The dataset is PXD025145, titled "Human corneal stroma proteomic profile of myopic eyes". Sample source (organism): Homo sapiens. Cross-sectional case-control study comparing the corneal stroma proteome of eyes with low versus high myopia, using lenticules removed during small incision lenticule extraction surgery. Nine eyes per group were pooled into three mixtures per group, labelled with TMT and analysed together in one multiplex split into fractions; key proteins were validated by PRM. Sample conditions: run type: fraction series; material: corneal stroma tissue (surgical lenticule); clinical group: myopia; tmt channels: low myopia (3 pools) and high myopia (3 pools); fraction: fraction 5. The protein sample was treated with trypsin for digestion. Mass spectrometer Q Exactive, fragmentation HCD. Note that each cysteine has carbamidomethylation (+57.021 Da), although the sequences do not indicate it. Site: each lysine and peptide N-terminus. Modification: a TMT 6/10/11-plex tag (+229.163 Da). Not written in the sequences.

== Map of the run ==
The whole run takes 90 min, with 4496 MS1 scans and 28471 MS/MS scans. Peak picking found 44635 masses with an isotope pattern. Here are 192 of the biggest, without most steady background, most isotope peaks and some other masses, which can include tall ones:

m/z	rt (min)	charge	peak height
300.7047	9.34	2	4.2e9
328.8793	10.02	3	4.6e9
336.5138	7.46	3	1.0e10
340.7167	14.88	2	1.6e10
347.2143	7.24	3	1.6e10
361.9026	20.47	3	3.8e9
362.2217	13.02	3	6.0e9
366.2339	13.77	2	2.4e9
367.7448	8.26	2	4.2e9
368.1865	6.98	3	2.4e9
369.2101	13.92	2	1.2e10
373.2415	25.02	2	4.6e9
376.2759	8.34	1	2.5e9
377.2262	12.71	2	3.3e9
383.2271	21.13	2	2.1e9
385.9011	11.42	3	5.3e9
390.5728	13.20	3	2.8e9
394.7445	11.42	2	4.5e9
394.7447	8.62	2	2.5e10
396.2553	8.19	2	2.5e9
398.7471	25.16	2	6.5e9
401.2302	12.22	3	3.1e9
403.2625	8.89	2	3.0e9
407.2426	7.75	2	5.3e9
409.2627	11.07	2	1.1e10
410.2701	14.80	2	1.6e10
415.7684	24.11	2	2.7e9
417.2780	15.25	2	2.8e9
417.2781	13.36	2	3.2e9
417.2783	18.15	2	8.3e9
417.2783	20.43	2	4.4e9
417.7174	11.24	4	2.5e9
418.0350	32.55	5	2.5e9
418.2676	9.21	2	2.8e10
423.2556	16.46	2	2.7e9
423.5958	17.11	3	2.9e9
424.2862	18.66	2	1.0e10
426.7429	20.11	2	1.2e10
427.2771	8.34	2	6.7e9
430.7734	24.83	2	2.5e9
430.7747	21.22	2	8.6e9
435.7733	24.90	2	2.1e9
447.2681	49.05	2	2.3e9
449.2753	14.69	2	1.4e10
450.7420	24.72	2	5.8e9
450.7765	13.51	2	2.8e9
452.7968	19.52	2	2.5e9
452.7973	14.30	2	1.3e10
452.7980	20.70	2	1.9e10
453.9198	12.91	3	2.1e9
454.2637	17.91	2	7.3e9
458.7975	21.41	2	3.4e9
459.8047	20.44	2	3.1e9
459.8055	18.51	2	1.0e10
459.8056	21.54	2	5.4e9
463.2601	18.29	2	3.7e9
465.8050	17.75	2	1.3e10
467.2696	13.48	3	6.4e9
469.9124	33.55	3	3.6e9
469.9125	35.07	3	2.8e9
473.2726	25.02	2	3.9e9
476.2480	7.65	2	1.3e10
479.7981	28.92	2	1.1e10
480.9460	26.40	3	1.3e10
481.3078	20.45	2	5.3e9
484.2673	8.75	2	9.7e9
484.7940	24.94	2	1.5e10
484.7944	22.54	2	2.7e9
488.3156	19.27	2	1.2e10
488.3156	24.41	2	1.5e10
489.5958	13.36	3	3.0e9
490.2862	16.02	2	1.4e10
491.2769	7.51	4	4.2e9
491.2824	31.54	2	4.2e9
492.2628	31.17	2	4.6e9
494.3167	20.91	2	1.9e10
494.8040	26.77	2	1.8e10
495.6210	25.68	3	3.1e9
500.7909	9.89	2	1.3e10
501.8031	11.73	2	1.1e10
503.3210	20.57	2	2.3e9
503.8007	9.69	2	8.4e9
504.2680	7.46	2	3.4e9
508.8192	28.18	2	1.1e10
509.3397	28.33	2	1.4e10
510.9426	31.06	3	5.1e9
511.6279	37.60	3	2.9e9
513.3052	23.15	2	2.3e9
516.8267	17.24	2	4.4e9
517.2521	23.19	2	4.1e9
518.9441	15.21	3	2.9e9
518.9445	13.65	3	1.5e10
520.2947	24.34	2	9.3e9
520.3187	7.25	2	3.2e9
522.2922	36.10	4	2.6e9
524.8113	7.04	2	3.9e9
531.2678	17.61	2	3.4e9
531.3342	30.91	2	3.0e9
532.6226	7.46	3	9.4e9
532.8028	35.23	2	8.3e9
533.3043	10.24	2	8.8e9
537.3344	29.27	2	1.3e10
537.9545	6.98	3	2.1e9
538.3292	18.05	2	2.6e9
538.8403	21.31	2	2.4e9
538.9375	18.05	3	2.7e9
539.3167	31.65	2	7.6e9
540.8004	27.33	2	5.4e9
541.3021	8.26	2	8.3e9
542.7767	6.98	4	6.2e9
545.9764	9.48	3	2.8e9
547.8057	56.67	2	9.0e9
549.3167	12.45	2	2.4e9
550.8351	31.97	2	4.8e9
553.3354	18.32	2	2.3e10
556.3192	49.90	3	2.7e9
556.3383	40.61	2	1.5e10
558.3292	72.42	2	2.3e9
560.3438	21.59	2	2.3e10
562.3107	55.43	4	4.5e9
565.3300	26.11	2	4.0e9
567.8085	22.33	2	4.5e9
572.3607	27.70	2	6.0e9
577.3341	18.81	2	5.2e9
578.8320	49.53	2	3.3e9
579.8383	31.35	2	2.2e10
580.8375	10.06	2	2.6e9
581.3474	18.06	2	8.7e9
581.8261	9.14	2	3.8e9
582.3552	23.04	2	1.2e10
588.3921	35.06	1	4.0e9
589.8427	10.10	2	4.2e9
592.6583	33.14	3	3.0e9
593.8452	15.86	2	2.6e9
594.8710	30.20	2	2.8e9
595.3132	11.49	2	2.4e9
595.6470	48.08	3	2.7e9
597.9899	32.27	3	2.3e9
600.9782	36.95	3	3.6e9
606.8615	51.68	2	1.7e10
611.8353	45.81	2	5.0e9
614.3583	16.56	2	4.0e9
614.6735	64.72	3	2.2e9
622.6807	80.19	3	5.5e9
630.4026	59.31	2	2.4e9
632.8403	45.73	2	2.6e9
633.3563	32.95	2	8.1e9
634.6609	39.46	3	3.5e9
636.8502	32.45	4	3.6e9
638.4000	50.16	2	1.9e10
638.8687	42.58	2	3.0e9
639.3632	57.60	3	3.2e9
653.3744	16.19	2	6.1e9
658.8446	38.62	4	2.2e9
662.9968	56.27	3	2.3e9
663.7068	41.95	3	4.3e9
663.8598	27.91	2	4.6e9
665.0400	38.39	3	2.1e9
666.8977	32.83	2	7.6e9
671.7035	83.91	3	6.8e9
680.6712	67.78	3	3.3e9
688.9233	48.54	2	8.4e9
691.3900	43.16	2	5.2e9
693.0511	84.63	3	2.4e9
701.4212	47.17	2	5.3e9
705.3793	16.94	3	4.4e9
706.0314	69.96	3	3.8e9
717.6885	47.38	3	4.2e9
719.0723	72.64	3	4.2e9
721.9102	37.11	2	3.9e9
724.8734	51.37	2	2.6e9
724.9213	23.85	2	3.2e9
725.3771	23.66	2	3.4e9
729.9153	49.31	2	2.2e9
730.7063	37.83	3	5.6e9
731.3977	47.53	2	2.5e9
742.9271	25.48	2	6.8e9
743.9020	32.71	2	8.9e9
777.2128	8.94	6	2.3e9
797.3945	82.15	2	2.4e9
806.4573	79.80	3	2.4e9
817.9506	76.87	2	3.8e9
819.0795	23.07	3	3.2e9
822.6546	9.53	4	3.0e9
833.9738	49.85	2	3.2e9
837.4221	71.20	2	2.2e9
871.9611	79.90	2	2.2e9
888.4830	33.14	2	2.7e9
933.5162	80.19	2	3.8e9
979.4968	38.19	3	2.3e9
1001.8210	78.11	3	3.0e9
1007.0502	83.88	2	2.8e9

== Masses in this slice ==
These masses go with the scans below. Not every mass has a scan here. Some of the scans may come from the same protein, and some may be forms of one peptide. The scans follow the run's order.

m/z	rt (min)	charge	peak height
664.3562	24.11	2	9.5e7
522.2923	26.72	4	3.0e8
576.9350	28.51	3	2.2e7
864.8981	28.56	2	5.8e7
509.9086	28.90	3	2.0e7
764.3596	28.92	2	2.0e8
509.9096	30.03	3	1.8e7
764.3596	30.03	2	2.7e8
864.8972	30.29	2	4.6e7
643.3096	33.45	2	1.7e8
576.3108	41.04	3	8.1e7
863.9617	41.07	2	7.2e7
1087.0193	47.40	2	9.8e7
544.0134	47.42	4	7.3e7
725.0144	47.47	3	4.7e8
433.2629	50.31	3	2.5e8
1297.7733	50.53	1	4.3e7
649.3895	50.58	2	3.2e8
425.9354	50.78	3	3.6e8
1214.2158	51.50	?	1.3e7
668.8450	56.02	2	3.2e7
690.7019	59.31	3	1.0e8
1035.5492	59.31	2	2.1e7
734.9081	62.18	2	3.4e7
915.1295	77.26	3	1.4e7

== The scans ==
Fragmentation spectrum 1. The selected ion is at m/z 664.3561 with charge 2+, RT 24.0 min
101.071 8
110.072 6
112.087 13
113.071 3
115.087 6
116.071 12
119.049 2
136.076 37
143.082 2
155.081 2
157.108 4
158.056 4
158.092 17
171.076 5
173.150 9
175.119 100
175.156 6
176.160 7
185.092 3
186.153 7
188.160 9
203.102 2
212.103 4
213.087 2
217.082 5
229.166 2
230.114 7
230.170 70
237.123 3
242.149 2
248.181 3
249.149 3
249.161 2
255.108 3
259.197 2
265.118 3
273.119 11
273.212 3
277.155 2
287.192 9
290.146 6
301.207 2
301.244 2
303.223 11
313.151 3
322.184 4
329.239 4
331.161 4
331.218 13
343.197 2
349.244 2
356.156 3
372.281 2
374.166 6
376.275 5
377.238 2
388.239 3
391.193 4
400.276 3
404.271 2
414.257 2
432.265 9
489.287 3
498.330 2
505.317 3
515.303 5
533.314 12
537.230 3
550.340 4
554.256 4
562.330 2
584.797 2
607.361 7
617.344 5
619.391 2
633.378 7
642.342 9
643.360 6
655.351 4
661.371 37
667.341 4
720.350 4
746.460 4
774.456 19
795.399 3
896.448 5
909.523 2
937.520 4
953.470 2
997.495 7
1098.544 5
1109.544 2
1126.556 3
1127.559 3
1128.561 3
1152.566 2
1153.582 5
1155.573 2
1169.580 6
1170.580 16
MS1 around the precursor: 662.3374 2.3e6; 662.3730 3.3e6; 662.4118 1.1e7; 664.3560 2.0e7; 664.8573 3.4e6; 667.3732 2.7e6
Peak labels:
y(1): 175.119
y(2): 290.146
y(3): 391.193
y(4): 554.256
y(5): 667.341
y(6): 795.399
y(7): 896.448
y(8): 997.495
b(1): 331.218
b(2): 432.265
b(3): 533.314
b(4): 661.371
b(5): 774.456
b(6): 937.520
y(1)-H2O: 157.108
y(1)-NH3: 158.092
y(2)-NH3: 273.119
y(3)-NH3: 374.166
y(4)-NH3: 537.230
b(2)-H2O: 414.257
b(3)-H2O: 515.303
b(4)-H2O: 643.360
a(1): 303.223
a(2): 404.271
a(3): 505.317
a(4): 633.378
a(5): 746.460
a(6): 909.523
p-H2O++: 655.351
TT-H2O internal: 185.092
TT internal: 203.102
TQ-H2O internal: 212.103
TD internal: 217.082
TQ internal: 230.114
YT-CO internal: 237.123
QL internal: 242.149
LY-CO internal: 249.161
YT internal: 265.118
LY internal: 277.155
TTQ-H2O internal: 313.151
TTQ internal: 331.161
TQL internal: 343.197
imm Q: 101.071
imm R-NH3: 112.087
imm Y: 136.076
tag ion: 230.170
Hits:
  TTTQLYTDR [0.99]
Source protein: Transforming growth factor-beta-induced protein ig-h3 (TGFBI, Q15582)

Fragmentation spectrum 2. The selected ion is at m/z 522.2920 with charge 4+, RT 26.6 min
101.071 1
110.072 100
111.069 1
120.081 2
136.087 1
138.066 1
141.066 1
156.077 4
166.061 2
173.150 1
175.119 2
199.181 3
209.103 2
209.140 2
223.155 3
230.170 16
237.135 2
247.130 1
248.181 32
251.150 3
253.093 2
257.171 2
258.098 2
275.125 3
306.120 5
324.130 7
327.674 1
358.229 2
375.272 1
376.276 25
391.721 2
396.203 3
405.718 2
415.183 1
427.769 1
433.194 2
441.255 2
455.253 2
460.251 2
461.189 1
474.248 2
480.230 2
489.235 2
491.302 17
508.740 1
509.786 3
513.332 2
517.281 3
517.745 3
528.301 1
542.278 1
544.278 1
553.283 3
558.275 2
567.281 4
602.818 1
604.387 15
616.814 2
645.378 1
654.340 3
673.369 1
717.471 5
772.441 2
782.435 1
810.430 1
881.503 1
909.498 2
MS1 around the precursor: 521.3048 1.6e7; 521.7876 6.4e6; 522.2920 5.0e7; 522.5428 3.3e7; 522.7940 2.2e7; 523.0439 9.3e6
Peak labels:
y(1): 376.276
y(2): 491.302
y(3): 604.387
y(4): 717.471
y(5)++: 427.769
b(7)++: 489.235
b(8)++: 517.745
b(9)++: 567.281
b(10)++: 616.814
b(7)-H2O++: 480.230
b(8)-H2O++: 508.740
b(9)-H2O++: 558.275
HA internal: 209.103
VH-CO internal: 209.140
HL-CO internal: 223.155
VH internal: 237.135
HH-CO internal: 247.130
HL internal: 251.150
DH internal: 253.093
HH internal: 275.125
DHHA internal: 461.189
imm H: 110.072
tag ion: 230.170
Hits:
  ADHHATN(deam)GVVHLIDK [0.90]
Source protein: Transforming growth factor-beta-induced protein ig-h3 (TGFBI, Q15582)

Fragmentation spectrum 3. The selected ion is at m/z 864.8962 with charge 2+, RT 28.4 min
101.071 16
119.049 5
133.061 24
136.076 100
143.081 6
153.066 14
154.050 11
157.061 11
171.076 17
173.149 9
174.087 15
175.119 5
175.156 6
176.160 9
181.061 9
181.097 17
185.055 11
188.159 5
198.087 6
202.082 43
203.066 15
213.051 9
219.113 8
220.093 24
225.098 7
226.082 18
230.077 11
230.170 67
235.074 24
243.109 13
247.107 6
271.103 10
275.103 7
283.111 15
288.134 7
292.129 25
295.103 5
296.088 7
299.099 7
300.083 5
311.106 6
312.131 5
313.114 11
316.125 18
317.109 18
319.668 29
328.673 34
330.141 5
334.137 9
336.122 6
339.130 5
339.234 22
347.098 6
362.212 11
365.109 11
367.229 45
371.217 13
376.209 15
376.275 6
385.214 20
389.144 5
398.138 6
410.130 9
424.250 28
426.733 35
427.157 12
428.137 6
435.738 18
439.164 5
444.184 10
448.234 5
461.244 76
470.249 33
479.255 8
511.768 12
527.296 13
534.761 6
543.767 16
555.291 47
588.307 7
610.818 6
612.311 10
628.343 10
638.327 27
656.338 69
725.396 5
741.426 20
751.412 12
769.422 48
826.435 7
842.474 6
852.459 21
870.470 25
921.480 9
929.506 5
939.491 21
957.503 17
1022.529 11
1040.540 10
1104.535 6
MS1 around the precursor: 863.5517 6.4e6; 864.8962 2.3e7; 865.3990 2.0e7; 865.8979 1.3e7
Peak labels:
y(1): 133.061
y(2): 220.093
y(3): 334.137
b(1): 367.229
b(2): 424.250
b(3): 555.291
b(4): 656.338
b(5): 769.422
b(6): 870.470
b(6)++: 435.738
b(7): 957.503
b(7)++: 479.255
b(8): 1104.535
y(2)-H2O: 202.082
y(2)-NH3: 203.066
y(3)-H2O: 316.125
y(3)-NH3: 317.109
y(4)-H2O: 444.184
b(4)-H2O: 638.327
b(5)-H2O: 751.412
b(6)-H2O: 852.459
b(6)-H2O++: 426.733
b(7)-H2O: 939.491
b(7)-H2O++: 470.249
b(8)-CH4SO: 1040.540
b(8)-H2O++: 543.767
a(1): 339.234
a(3): 527.296
a(4): 628.343
a(5): 741.426
a(6): 842.474
a(7): 929.506
SM(ox) internal: 235.074
QN internal: 243.109
M(ox)Y-CO internal: 283.111
YQ internal: 292.129
M(ox)Y internal: 311.106
QNS-H2O internal: 312.131
QNS internal: 330.141
TSM(ox) internal: 336.122
SM(ox)Y internal: 398.138
M(ox)YQ internal: 439.164
imm Q: 101.071
imm Y: 136.076
tag ion: 230.170
Hits:
  HGMTLTSM(ox)YQNSN [0.99]
Source protein: Transforming growth factor-beta-induced protein ig-h3 (TGFBI, Q15582)

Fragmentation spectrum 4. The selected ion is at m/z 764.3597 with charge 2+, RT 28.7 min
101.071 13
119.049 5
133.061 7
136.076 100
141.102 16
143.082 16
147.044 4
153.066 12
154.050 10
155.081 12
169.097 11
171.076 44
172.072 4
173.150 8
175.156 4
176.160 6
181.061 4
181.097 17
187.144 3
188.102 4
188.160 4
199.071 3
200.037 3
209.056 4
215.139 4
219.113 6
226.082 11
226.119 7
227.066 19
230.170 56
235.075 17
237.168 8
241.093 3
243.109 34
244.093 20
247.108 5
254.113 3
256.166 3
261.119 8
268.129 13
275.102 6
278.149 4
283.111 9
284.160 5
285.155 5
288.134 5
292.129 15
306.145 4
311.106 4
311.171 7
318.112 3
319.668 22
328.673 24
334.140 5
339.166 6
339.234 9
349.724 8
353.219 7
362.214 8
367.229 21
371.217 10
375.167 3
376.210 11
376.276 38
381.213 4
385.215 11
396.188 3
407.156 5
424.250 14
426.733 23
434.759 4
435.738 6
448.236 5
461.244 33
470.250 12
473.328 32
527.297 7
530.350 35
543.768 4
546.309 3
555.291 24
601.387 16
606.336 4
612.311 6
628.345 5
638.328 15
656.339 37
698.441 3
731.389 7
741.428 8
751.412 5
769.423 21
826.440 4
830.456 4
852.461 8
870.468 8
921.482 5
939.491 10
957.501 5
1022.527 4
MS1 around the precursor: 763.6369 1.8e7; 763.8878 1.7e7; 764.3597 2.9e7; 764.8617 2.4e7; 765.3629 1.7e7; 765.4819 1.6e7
Against scan 3, this peptide measures about 201.07 Da lighter. Recurring here: that scan's b(2), b(3), b(4), b(5), b(6), b(6)++, b(7) and y(1).
Peak labels:
y(1): 133.061
y(2): 261.119
b(1): 367.229
b(2): 424.250
b(3): 555.291
b(4): 656.339
b(5): 769.423
b(5)++: 385.215
b(6): 870.468
b(6)++: 435.738
b(7): 957.501
y(2)-H2O: 243.109
y(2)-NH3: 244.093
y(3)-NH3: 407.156
b(4)-H2O: 638.328
b(5)-H2O: 751.412
b(5)-H2O++: 376.210
b(6)-H2O: 852.461
b(6)-H2O++: 426.733
b(7)-H2O: 939.491
b(7)-H2O++: 470.250
b(8)-H2O++: 543.768
a(1): 339.234
a(3): 527.297
a(4): 628.345
a(5): 741.428
imm Q: 101.071
imm Y: 136.076
tag ion: 230.170
Hits:
  HGMTLTSM(ox)YQN [0.99]
Source protein: Transforming growth factor-beta-induced protein ig-h3 (TGFBI, Q15582)

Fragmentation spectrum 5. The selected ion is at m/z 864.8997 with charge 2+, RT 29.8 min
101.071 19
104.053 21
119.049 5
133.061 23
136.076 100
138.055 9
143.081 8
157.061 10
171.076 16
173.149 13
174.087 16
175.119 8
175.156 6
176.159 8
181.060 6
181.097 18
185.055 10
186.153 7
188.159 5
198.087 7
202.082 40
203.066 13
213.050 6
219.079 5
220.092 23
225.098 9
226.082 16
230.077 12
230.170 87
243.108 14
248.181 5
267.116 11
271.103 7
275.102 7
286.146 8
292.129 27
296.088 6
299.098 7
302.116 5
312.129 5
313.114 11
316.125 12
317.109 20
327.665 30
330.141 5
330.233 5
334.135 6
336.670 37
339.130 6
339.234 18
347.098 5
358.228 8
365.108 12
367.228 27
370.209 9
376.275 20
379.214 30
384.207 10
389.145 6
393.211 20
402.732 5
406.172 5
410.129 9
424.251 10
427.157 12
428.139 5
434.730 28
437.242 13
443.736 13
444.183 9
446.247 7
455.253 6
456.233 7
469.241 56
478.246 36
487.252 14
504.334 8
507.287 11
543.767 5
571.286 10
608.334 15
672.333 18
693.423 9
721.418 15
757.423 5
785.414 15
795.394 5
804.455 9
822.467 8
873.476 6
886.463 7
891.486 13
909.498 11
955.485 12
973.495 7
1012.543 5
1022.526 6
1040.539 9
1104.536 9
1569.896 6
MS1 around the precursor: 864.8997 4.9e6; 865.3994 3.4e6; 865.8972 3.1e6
The same precursor as scan 3. A modification may sit on another residue here, which would move the fragments between the two sites. Shared peaks include scan 3's b(1), b(2), b(8), y(1), y(2) and y(3).
Peak labels:
y(1): 133.061
y(2): 220.092
y(3): 334.135
b(1): 367.228
b(2): 424.251
b(3): 571.286
b(4): 672.333
b(5): 785.414
b(6): 886.463
b(6)++: 443.736
b(7): 973.495
b(7)++: 487.252
b(8): 1104.536
y(2)-H2O: 202.082
y(2)-NH3: 203.066
y(3)-H2O: 316.125
y(3)-NH3: 317.109
y(4)-H2O: 444.183
b(3)-CH4SO: 507.287
b(4)-CH4SO: 608.334
b(5)-CH4SO: 721.418
b(6)-CH4SO: 822.467
b(6)-H2O++: 434.730
b(7)-CH4SO: 909.498
b(7)-H2O: 955.485
b(7)-H2O++: 478.246
b(8)-CH4SO: 1040.539
b(8)-H2O++: 543.767
a(1): 339.234
a(5): 757.423
QNS-H2O internal: 312.129
QNS internal: 330.141
YQN internal: 406.172
imm Q: 101.071
imm M: 104.053
imm Y: 136.076
tag ion: 230.170
Hits:
  HGM(ox)TLTSMYQNSN [0.99]
Source protein: Transforming growth factor-beta-induced protein ig-h3 (TGFBI, Q15582)

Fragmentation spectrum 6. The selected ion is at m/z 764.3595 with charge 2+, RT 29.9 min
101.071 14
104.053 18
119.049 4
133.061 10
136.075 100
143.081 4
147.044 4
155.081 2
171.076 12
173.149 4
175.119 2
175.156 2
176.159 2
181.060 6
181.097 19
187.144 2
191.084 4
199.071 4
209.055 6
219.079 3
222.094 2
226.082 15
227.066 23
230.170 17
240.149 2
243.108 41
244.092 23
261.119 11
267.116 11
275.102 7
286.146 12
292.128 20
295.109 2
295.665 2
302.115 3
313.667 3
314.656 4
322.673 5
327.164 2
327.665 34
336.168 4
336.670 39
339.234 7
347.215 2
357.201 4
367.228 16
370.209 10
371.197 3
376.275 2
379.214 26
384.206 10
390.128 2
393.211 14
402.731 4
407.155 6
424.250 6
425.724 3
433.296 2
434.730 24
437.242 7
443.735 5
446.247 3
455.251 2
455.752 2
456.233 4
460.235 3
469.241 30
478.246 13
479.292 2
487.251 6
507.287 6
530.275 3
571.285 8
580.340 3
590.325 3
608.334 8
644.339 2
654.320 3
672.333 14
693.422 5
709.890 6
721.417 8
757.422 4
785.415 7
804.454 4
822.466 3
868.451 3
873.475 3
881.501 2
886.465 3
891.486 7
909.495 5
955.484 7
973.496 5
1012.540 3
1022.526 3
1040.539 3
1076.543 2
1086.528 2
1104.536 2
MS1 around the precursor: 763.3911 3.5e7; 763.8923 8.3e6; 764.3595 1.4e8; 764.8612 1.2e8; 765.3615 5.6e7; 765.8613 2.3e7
Same precursor as scan 4. A modification may sit on another residue here, which would move the fragments between the two sites. Shared peaks include scan 4's b(1), b(2), y(1) and y(2).
Peak labels:
y(1): 133.061
y(2): 261.119
b(1): 367.228
b(2): 424.250
b(3): 571.285
b(4): 672.333
b(5): 785.415
b(5)++: 393.211
b(6): 886.465
b(6)++: 443.735
b(7): 973.496
b(7)++: 487.251
b(8): 1104.536
y(2)-H2O: 243.108
y(2)-NH3: 244.092
y(3)-NH3: 407.155
b(3)-CH4SO: 507.287
b(4)-CH4SO: 608.334
b(4)-H2O: 654.320
b(5)-CH4SO: 721.417
b(5)-H2O++: 384.206
b(6)-CH4SO: 822.466
b(6)-H2O: 868.451
b(6)-H2O++: 434.730
b(7)-CH4SO: 909.495
b(7)-H2O: 955.484
b(7)-H2O++: 478.246
b(8)-CH4SO: 1040.539
b(8)-H2O: 1086.528
a(1): 339.234
a(4): 644.339
a(5): 757.422
a(8): 1076.543
imm Q: 101.071
imm M: 104.053
imm Y: 136.075
tag ion: 230.170
Hits:
  HGM(ox)TLTSMYQN [0.99]
Source protein: Transforming growth factor-beta-induced protein ig-h3 (TGFBI, Q15582)

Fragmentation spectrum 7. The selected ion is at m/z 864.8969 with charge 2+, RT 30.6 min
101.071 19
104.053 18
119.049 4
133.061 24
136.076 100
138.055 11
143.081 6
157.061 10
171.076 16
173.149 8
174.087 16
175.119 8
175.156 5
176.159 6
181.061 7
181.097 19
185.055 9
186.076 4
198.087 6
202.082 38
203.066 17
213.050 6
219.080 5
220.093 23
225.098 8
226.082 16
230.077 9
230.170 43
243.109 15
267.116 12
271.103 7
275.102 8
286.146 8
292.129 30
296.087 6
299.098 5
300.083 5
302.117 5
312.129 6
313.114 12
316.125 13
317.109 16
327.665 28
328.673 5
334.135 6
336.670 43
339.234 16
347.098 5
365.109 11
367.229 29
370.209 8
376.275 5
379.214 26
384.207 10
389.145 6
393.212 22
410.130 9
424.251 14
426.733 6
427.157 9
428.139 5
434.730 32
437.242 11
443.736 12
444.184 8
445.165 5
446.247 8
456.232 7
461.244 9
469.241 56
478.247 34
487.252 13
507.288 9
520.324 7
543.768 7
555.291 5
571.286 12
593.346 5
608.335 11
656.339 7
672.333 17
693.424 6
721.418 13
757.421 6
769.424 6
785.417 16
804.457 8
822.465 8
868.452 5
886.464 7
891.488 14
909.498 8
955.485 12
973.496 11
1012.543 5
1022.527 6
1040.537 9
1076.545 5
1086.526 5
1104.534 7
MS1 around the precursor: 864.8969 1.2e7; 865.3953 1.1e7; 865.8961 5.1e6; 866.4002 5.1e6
The same precursor as scan 3, but 2 min later. A modification may sit on another residue here, which would move the fragments between the two sites. Recurring here: scan 3's b(1), b(2), b(8), y(1), y(2) and y(3).
Peak labels:
y(1): 133.061
y(2): 220.093
y(3): 334.135
b(1): 367.229
b(2): 424.251
b(3): 571.286
b(4): 672.333
b(5): 785.417
b(6): 886.464
b(6)++: 443.736
b(7): 973.496
b(7)++: 487.252
b(8): 1104.534
y(2)-H2O: 202.082
y(2)-NH3: 203.066
y(3)-H2O: 316.125
y(3)-NH3: 317.109
y(4)-H2O: 444.184
y(4)-NH3: 445.165
b(3)-CH4SO: 507.288
b(4)-CH4SO: 608.335
b(5)-CH4SO: 721.418
b(6)-CH4SO: 822.465
b(6)-H2O: 868.452
b(6)-H2O++: 434.730
b(7)-CH4SO: 909.498
b(7)-H2O: 955.485
b(7)-H2O++: 478.247
b(8)-CH4SO: 1040.537
b(8)-H2O: 1086.526
b(8)-H2O++: 543.768
a(1): 339.234
a(5): 757.421
a(8): 1076.545
imm Q: 101.071
imm M: 104.053
imm Y: 136.076
tag ion: 230.170
Hits:
  HGM(ox)TLTSMYQNSN [0.99]
Source protein: Transforming growth factor-beta-induced protein ig-h3 (TGFBI, Q15582)

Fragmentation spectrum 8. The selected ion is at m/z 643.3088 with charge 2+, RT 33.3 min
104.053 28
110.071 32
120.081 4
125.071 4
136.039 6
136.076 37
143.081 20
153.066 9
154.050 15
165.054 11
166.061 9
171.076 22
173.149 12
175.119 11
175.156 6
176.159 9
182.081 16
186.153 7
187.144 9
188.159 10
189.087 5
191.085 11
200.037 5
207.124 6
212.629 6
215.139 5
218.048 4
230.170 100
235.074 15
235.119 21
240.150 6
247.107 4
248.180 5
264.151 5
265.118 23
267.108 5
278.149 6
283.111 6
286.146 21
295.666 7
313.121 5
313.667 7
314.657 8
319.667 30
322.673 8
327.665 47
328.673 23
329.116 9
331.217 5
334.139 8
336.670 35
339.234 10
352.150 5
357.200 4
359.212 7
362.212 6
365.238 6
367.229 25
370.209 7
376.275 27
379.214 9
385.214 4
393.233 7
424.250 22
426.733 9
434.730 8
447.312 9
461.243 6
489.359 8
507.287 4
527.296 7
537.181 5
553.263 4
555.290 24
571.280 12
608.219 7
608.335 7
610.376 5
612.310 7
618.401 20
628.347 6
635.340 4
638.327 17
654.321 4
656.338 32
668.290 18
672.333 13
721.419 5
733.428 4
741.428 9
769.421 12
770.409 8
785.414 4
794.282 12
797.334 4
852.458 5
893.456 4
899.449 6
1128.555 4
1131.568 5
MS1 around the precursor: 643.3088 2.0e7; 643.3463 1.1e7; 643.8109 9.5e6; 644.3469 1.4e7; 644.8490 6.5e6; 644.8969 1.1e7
Compared with scan 4, the neutral mass is about 242.10 Da lighter. Shared peaks include scan 4's b(1), b(2), b(3), b(4), b(5) and b(5)++.
Peak labels:
y(1): 182.081
y(2): 329.116
b(1): 367.229
b(2): 424.250
b(3): 555.290
b(4): 656.338
b(4)++: 328.673
b(5): 769.421
b(5)++: 385.214
y(2)-CH4SO: 265.118
y(3)-CH4SO: 352.150
b(4)-H2O: 638.327
b(4)-H2O++: 319.667
b(6)-H2O: 852.458
b(6)-H2O++: 426.733
a(1): 339.234
a(3): 527.296
a(4): 628.347
a(5): 741.428
imm M: 104.053
imm H: 110.071
imm Y: 136.076
tag ion: 230.170
Hits:
  HGMTLTSM(ox)Y [0.99]
Source protein: Transforming growth factor-beta-induced protein ig-h3 (TGFBI, Q15582)

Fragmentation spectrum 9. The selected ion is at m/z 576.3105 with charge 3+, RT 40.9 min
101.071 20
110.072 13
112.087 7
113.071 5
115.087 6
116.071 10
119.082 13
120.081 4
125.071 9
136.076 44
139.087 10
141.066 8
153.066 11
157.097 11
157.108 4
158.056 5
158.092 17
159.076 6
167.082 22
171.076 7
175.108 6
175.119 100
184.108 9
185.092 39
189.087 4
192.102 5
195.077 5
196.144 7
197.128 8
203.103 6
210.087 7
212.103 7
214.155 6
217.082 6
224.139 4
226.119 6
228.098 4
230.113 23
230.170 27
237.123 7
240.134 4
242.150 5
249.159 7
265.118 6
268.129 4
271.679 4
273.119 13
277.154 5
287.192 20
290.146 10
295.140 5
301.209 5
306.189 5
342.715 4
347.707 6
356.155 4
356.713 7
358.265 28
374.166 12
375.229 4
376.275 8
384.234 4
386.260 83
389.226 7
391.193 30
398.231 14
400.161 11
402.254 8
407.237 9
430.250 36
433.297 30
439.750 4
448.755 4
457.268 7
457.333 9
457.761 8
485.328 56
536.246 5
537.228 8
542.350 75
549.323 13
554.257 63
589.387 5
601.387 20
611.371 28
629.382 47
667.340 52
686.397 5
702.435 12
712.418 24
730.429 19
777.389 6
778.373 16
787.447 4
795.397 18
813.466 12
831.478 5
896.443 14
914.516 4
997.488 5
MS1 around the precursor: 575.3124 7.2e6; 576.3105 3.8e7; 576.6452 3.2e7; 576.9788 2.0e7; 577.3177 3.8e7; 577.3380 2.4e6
Relative to scan 1, the neutral mass is about 399.21 Da heavier. Recurring here: that scan's y(1), y(2), y(3), y(4), y(5), y(6), y(7) and y(8). Moved by the same mass: scan 1's b(1) to 730.429 (b(6) here), b(2) to 831.478 (b(7) here).
Peak labels:
y(1): 175.119
y(2): 290.146
y(3): 391.193
y(4): 554.257
y(5): 667.340
y(6): 795.397
y(7): 896.443
y(8): 997.488
b(1): 287.192
b(2): 386.260
b(3): 485.328
b(4): 542.350
b(5): 629.382
b(6): 730.429
b(7): 831.478
y(1)-H2O: 157.108
y(1)-NH3: 158.092
y(2)-NH3: 273.119
y(3)-NH3: 374.166
y(4)-H2O: 536.246
y(4)-NH3: 537.228
y(6)-H2O: 777.389
y(6)-NH3: 778.373
b(5)-H2O: 611.371
b(6)-H2O: 712.418
b(7)-H2O: 813.466
b(8)-H2O: 914.516
a(2): 358.265
a(3): 457.333
a(5): 601.387
a(6): 702.435
VG internal: 157.097
ST-H2O internal: 171.076
TT-CO internal: 175.108
TT-H2O internal: 185.092
ST internal: 189.087
TT internal: 203.103
TQ-H2O internal: 212.103
QL-CO internal: 214.155
TD internal: 217.082
TQ internal: 230.113
YT-CO internal: 237.123
QL internal: 242.150
LY-CO internal: 249.159
YT internal: 265.118
LY internal: 277.154
imm Q: 101.071
imm R-NH3: 112.087
imm Y: 136.076
tag ion: 230.170
Hits:
  GVVGSTTTQLYTDR [0.99]
Source protein: Transforming growth factor-beta-induced protein ig-h3 (TGFBI, Q15582)

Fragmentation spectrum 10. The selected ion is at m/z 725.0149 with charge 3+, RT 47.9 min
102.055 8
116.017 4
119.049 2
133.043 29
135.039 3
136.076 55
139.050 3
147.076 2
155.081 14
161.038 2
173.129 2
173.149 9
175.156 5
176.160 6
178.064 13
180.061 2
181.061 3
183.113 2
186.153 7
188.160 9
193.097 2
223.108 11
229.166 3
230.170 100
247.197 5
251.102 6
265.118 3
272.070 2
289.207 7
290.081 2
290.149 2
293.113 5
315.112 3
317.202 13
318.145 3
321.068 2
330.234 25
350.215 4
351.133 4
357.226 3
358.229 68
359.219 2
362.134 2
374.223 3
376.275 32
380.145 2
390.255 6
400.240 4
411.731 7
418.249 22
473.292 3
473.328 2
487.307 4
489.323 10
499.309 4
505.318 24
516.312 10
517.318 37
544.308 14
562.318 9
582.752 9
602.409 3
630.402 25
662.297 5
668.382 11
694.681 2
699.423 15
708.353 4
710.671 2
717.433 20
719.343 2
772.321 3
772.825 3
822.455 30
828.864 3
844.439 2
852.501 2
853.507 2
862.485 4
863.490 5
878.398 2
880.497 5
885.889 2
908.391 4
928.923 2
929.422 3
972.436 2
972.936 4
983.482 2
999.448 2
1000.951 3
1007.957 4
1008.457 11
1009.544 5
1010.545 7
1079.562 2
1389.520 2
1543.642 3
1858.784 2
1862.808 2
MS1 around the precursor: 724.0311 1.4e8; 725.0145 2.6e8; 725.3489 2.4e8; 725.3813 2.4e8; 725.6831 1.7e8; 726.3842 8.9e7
Peak labels:
y(1): 376.275
y(2): 505.318
y(3): 668.382
y(5): 822.455
y(5)++: 411.731
y(10): 1543.642
y(10)++: 772.321
y(11)++: 828.864
y(12)++: 878.398
y(13)++: 928.923
b(1): 317.202
b(2): 418.249
b(3): 517.318
b(4): 630.402
b(5): 717.433
b(6): 880.497
y(2)-H2O: 487.307
b(2)-H2O: 400.240
b(3)-H2O: 499.309
b(5)-H2O: 699.423
b(6)-H2O: 862.485
a(1): 289.207
a(2): 390.255
a(3): 489.323
a(4): 602.409
a(6): 852.501
p-NH3+++: 719.343
CPG internal: 315.112
PGY internal: 318.145
imm E: 102.055
imm C(cam): 133.043
imm Y: 136.076
tag ion: 230.170
y(10)++ 13C: 772.825
y(13)++ 13C: 929.422
Hits:
  STVISYECCPGYEK with a sodium ion in place of a proton (+21.982 Da); the site is not settled [0.90]
Source protein: Transforming growth factor-beta-induced protein ig-h3 (TGFBI, Q15582)

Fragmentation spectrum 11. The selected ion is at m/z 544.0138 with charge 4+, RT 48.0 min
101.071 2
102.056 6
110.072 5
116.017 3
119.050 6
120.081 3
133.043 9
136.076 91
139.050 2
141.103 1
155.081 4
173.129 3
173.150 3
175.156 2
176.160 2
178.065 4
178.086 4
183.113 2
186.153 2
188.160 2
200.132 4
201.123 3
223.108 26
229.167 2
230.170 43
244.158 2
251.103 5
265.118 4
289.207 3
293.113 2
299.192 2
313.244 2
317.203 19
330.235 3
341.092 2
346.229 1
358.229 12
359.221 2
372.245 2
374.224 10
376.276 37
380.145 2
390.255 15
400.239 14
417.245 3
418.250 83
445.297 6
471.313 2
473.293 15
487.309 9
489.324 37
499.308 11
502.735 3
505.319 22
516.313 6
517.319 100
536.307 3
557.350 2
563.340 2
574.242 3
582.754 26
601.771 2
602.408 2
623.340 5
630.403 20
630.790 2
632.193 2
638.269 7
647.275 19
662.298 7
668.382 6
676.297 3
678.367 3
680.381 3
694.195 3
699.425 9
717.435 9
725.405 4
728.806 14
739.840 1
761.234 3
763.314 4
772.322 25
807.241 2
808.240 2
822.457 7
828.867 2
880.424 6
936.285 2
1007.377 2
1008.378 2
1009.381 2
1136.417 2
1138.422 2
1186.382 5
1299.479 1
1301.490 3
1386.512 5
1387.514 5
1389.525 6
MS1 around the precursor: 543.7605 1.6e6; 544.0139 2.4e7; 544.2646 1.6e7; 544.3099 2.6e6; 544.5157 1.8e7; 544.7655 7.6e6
Same neutral mass as scan 10, in a different charge state and at about the same time. Recurring here: scan 10's b(4), b(5), y(1), y(2), y(3), y(5), y(10)++ and y(11)++.
Peak labels:
y(1): 376.276
y(2): 505.319
y(3): 668.382
y(4): 725.405
y(5): 822.457
y(8)++: 647.275
y(9)++: 728.806
y(10)++: 772.322
y(11)++: 828.867
b(1): 317.203
b(2): 418.250
b(3): 517.319
b(4): 630.403
b(5): 717.435
y(2)-H2O: 487.309
y(2)-H2O++: 244.158
y(8)-H2O++: 638.269
y(10)-H2O++: 763.314
b(2)-H2O: 400.239
b(3)-H2O: 499.308
b(5)-H2O: 699.425
a(1): 289.207
a(2): 390.255
a(3): 489.324
a(4): 602.408
PG internal: 155.081
TV-CO internal: 173.129
TV-H2O internal: 183.113
TV internal: 201.123
SY-CO internal: 223.108
SY internal: 251.103
YE-CO internal: 265.118
YE internal: 293.113
imm E: 102.056
imm C(cam): 133.043
imm Y: 136.076
tag ion: 230.170
Hits:
  STVISYECCPGYEK and a sodium ion in place of a proton (+21.982 Da), position not fixed by the fragments [0.90]
Source protein: Transforming growth factor-beta-induced protein ig-h3 (TGFBI, Q15582)

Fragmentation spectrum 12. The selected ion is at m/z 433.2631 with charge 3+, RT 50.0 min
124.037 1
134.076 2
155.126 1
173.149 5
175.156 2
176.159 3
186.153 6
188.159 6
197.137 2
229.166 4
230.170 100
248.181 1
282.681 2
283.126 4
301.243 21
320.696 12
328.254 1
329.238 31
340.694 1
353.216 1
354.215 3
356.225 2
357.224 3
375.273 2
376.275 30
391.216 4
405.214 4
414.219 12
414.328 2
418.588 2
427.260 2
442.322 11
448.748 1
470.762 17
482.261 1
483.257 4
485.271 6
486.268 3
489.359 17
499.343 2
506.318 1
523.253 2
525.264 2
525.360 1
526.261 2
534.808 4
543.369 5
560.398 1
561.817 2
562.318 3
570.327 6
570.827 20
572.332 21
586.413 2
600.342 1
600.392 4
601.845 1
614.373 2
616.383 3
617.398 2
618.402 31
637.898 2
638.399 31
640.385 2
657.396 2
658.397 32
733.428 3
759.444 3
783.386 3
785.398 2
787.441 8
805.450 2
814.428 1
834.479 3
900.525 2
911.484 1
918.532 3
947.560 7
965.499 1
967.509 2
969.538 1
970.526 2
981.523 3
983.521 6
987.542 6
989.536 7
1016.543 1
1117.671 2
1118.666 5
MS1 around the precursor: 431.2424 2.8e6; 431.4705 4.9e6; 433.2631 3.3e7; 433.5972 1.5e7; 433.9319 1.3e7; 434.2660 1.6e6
Peak labels:
y(1): 376.275
y(2): 489.359
y(3): 640.385
y(3)++: 320.696
y(6): 969.538
y(6)++: 485.271
b(1): 329.238
b(2): 442.322
b(3): 543.369
b(4): 658.397
b(3)-H2O: 525.360
a(1): 301.243
a(2): 414.328
p-H2O+++: 427.260
tag ion: 230.170
Hits:
  VLTDELK and a sodium ion in place of a proton (+21.982 Da), position not fixed by the fragments [0.90]
Source protein: Transforming growth factor-beta-induced protein ig-h3 (TGFBI, Q15582)

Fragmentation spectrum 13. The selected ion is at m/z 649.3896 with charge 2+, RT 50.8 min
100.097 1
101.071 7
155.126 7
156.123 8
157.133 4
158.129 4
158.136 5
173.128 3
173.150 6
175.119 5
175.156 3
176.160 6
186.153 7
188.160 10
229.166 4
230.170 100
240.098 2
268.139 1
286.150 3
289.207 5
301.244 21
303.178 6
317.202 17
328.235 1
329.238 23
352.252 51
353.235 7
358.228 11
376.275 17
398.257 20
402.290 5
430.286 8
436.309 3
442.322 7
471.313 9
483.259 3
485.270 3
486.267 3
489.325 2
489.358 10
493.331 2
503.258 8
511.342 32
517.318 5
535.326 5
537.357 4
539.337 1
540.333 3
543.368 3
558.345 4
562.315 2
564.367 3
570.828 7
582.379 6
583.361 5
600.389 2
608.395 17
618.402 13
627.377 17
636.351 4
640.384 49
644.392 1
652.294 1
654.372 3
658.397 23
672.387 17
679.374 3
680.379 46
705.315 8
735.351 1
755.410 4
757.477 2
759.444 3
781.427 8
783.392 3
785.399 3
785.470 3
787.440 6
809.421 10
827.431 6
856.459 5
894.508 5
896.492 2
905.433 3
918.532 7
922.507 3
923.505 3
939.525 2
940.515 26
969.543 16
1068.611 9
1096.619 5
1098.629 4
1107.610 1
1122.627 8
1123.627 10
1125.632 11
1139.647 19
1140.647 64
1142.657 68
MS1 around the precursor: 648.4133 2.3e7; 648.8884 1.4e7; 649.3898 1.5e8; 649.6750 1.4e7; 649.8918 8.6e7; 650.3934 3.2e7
The same neutral mass as scan 12, at another charge. Shared peaks include that scan's b(2), b(3), b(4), y(1), y(2), y(3), y(6) and y(6)++.
Peak labels:
y(1): 376.275
y(2): 489.358
y(3): 640.384
y(4): 755.410
y(5): 856.459
y(6): 969.543
y(6)++: 485.270
b(1): 329.238
b(2): 442.322
b(3): 543.368
b(4): 658.397
b(5): 809.421
b(6): 922.507
a(1): 301.244
a(5): 781.427
a(6): 894.508
tag ion: 230.170
b(6) 13C: 923.505
Hits:
  VLTDELK and a sodium ion in place of a proton (+21.982 Da), position not fixed by the fragments [0.90]
Source protein: Transforming growth factor-beta-induced protein ig-h3 (TGFBI, Q15582)

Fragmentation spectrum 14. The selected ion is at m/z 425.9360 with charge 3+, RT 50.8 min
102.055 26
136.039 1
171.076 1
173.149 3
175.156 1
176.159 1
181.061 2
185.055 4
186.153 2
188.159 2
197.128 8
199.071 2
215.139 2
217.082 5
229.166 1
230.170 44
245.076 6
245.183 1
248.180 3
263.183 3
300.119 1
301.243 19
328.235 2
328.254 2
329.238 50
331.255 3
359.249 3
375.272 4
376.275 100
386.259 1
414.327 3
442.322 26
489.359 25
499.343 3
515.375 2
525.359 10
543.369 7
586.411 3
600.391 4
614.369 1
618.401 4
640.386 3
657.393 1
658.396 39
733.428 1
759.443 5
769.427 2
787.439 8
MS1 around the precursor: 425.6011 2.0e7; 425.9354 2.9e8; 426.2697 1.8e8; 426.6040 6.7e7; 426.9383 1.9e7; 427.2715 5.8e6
Against scan 13, the neutral mass is about 21.98 Da lighter. Shared peaks include that scan's b(1), b(2), b(3), b(4), y(1) and y(2). Moved by the same mass: that scan's b(5) to 787.439, y(3) to 618.401, y(4) to 733.428.
Peak labels:
y(1): 376.275
y(2): 489.359
y(2)++: 245.183
y(3): 618.401
y(4): 733.428
b(1): 329.238
b(2): 442.322
b(3): 543.369
b(4): 658.396
b(5): 787.439
y(1)-NH3: 359.249
y(3)-H2O: 600.391
b(3)-H2O: 525.359
b(4)-H2O: 640.386
b(5)-H2O: 769.427
a(1): 301.243
a(2): 414.327
a(3): 515.375
a(5): 759.443
LT-H2O internal: 197.128
TD-H2O internal: 199.071
LT internal: 215.139
TD internal: 217.082
DE internal: 245.076
imm E: 102.055
tag ion: 230.170
Hits:
  VLTDELK [0.99]
Source protein: Transforming growth factor-beta-induced protein ig-h3 (TGFBI, Q15582)

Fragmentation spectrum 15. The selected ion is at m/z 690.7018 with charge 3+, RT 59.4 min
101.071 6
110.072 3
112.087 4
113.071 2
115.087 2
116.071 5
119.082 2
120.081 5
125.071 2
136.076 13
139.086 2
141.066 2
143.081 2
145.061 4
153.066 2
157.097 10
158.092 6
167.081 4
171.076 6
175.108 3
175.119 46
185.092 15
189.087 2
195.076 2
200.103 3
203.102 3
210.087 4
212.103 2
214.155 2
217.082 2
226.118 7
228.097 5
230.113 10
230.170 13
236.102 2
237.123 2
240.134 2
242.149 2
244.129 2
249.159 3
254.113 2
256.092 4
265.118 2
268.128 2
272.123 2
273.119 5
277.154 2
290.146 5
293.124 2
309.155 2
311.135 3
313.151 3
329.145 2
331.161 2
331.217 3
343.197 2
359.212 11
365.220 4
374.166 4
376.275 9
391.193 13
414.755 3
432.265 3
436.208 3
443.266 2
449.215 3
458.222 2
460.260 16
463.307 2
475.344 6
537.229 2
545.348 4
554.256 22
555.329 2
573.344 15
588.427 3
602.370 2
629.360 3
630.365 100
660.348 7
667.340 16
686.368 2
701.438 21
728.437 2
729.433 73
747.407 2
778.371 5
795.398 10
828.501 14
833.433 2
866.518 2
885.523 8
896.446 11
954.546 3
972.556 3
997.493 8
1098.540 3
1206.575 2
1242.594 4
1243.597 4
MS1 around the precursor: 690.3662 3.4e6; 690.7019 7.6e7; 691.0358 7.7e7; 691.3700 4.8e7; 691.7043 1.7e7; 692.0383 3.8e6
Compared with scan 9, the neutral mass is about 343.17 Da heavier. Recurring here: scan 9's y(1), y(2), y(3), y(4), y(5), y(6), y(7) and y(8). Moved by the same mass: scan 9's b(1) to 630.365 (b(4) here), b(2) to 729.433 (b(5) here), b(3) to 828.501 (b(6) here), b(4) to 885.523 (b(7) here), b(5) to 972.556 (b(8) here).
Peak labels:
y(1): 175.119
y(2): 290.146
y(3): 391.193
y(4): 554.256
y(5): 667.340
y(6): 795.398
y(7): 896.446
y(8): 997.493
y(9): 1098.540
y(11): 1242.594
b(1): 359.212
b(2): 460.260
b(3): 573.344
b(4): 630.365
b(5): 729.433
b(6): 828.501
b(7): 885.523
b(8): 972.556
y(1)-NH3: 158.092
y(2)-NH3: 273.119
y(3)-NH3: 374.166
y(4)-NH3: 537.229
y(6)-NH3: 778.371
b(3)-H2O: 555.329
b(8)-H2O: 954.546
a(1): 331.217
a(2): 432.265
a(3): 545.348
a(4): 602.370
a(5): 701.438
GS internal: 145.061
GV internal: 157.097
ST-H2O internal: 171.076
TT-CO internal: 175.108
TT-H2O internal: 185.092
ST internal: 189.087
TT internal: 203.102
TQ-H2O internal: 212.103
QL-CO internal: 214.155
TD internal: 217.082
VGS-H2O internal: 226.118
TQ internal: 230.113
YT-CO internal: 237.123
QL internal: 242.149
VGS internal: 244.129
LY-CO internal: 249.159
YT internal: 265.118
LY internal: 277.154
TTQ-H2O internal: 313.151
TTQ internal: 331.161
TQL internal: 343.197
imm Q: 101.071
imm R-NH3: 112.087
imm Y: 136.076
tag ion: 230.170
y(11) 13C: 1243.597
Hits:
  ETLGVVGSTTTQLYTDR [0.99]
Source protein: Transforming growth factor-beta-induced protein ig-h3 (TGFBI, Q15582)

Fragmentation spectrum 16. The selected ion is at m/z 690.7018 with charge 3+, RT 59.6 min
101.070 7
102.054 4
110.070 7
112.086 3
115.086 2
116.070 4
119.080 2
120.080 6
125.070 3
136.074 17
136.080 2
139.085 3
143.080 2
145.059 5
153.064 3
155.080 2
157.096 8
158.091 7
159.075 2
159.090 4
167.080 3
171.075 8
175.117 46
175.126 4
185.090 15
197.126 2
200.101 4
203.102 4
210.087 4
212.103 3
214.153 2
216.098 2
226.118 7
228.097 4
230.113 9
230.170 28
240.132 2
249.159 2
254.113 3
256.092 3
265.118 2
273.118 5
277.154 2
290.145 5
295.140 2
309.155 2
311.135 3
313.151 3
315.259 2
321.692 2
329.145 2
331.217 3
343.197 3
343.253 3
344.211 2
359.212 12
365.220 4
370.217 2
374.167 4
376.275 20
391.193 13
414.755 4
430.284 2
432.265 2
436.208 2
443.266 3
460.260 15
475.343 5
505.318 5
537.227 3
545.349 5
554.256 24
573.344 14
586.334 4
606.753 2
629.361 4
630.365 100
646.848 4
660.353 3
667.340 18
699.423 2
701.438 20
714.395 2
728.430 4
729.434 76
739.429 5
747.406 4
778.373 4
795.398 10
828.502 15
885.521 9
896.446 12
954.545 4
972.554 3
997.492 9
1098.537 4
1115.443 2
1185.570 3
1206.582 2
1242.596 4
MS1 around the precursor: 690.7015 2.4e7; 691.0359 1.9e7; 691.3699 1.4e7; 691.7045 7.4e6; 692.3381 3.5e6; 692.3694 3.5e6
Same precursor as scan 15 and at about the same time. Recurring here: scan 15's y(3), y(4), y(5), y(6), y(7), y(8), y(9) and y(11).
Peak labels:
y(1): 175.117
y(2): 290.145
y(3): 391.193
y(4): 554.256
y(5): 667.340
y(6): 795.398
y(7): 896.446
y(8): 997.492
y(9): 1098.537
y(10): 1185.570
y(11): 1242.596
b(1): 359.212
b(2): 460.260
b(3): 573.344
b(4): 630.365
b(5): 729.434
b(6): 828.502
b(7): 885.521
b(8): 972.554
y(1)-NH3: 158.091
y(2)-NH3: 273.118
y(3)-NH3: 374.167
y(4)-NH3: 537.227
y(6)-NH3: 778.373
b(8)-H2O: 954.545
a(1): 331.217
a(2): 432.265
a(3): 545.349
a(5): 701.438
GS internal: 145.059
GV internal: 157.096
TT-H2O internal: 185.090
TT internal: 203.102
TQ-H2O internal: 212.103
TQ internal: 230.113
LY-CO internal: 249.159
YT internal: 265.118
LY internal: 277.154
TQL internal: 343.197
imm Q: 101.070
imm E: 102.054
imm R-NH3: 112.086
imm Y: 136.074
tag ion: 230.170
Hits:
  ETLGVVGSTTTQLYTDR [0.99]
Source protein: Transforming growth factor-beta-induced protein ig-h3 (TGFBI, Q15582)

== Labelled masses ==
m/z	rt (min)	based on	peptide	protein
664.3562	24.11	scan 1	TTTQLYTDR	TGFBI
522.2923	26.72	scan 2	ADHHATN(deam)GVVHLIDK	TGFBI
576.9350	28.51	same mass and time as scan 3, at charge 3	HGMTLTSM(ox)YQNSN	TGFBI
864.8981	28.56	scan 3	HGMTLTSM(ox)YQNSN	TGFBI
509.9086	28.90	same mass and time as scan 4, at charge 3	HGMTLTSM(ox)YQN	TGFBI
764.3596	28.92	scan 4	HGMTLTSM(ox)YQN	TGFBI
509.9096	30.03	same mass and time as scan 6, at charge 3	HGM(ox)TLTSMYQN	TGFBI
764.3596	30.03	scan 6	HGM(ox)TLTSMYQN	TGFBI
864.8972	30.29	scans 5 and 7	HGM(ox)TLTSMYQNSN	TGFBI
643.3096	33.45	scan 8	HGMTLTSM(ox)Y	TGFBI
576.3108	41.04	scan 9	GVVGSTTTQLYTDR	TGFBI
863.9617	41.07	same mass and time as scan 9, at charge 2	GVVGSTTTQLYTDR	TGFBI
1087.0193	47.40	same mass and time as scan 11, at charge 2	STVISYECCPGYEK plus a sodium ion in place of a proton (+21.982 Da), site not determined	TGFBI
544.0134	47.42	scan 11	STVISYECCPGYEK with a sodium ion in place of a proton (+21.982 Da); the site is not settled	TGFBI
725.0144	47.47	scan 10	STVISYECCPGYEK with a sodium ion in place of a proton (+21.982 Da); the site is not settled	TGFBI
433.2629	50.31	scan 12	VLTDELK and a sodium ion in place of a proton (+21.982 Da), position not fixed by the fragments	TGFBI
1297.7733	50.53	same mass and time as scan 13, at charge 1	VLTDELK + a sodium ion in place of a proton (+21.982 Da) (site open)	TGFBI
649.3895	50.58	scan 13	VLTDELK plus a sodium ion in place of a proton (+21.982 Da), site not determined	TGFBI
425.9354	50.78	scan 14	VLTDELK	TGFBI
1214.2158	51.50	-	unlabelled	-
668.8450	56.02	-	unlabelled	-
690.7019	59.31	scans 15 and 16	ETLGVVGSTTTQLYTDR	TGFBI
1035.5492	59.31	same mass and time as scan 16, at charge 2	ETLGVVGSTTTQLYTDR	TGFBI
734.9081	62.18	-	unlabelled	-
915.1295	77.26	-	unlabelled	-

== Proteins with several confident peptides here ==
- Scans 1, 2, 3, 4, 5, 6, 7, 8, 9, 10, 11, 12, 13, 14, 15 and 16: 9 peptides of Transforming growth factor-beta-induced protein ig-h3 (TGFBI, Q15582). These scans cover residues 77-90, 108-124, 180-199 and 220-234 of its 683 residues.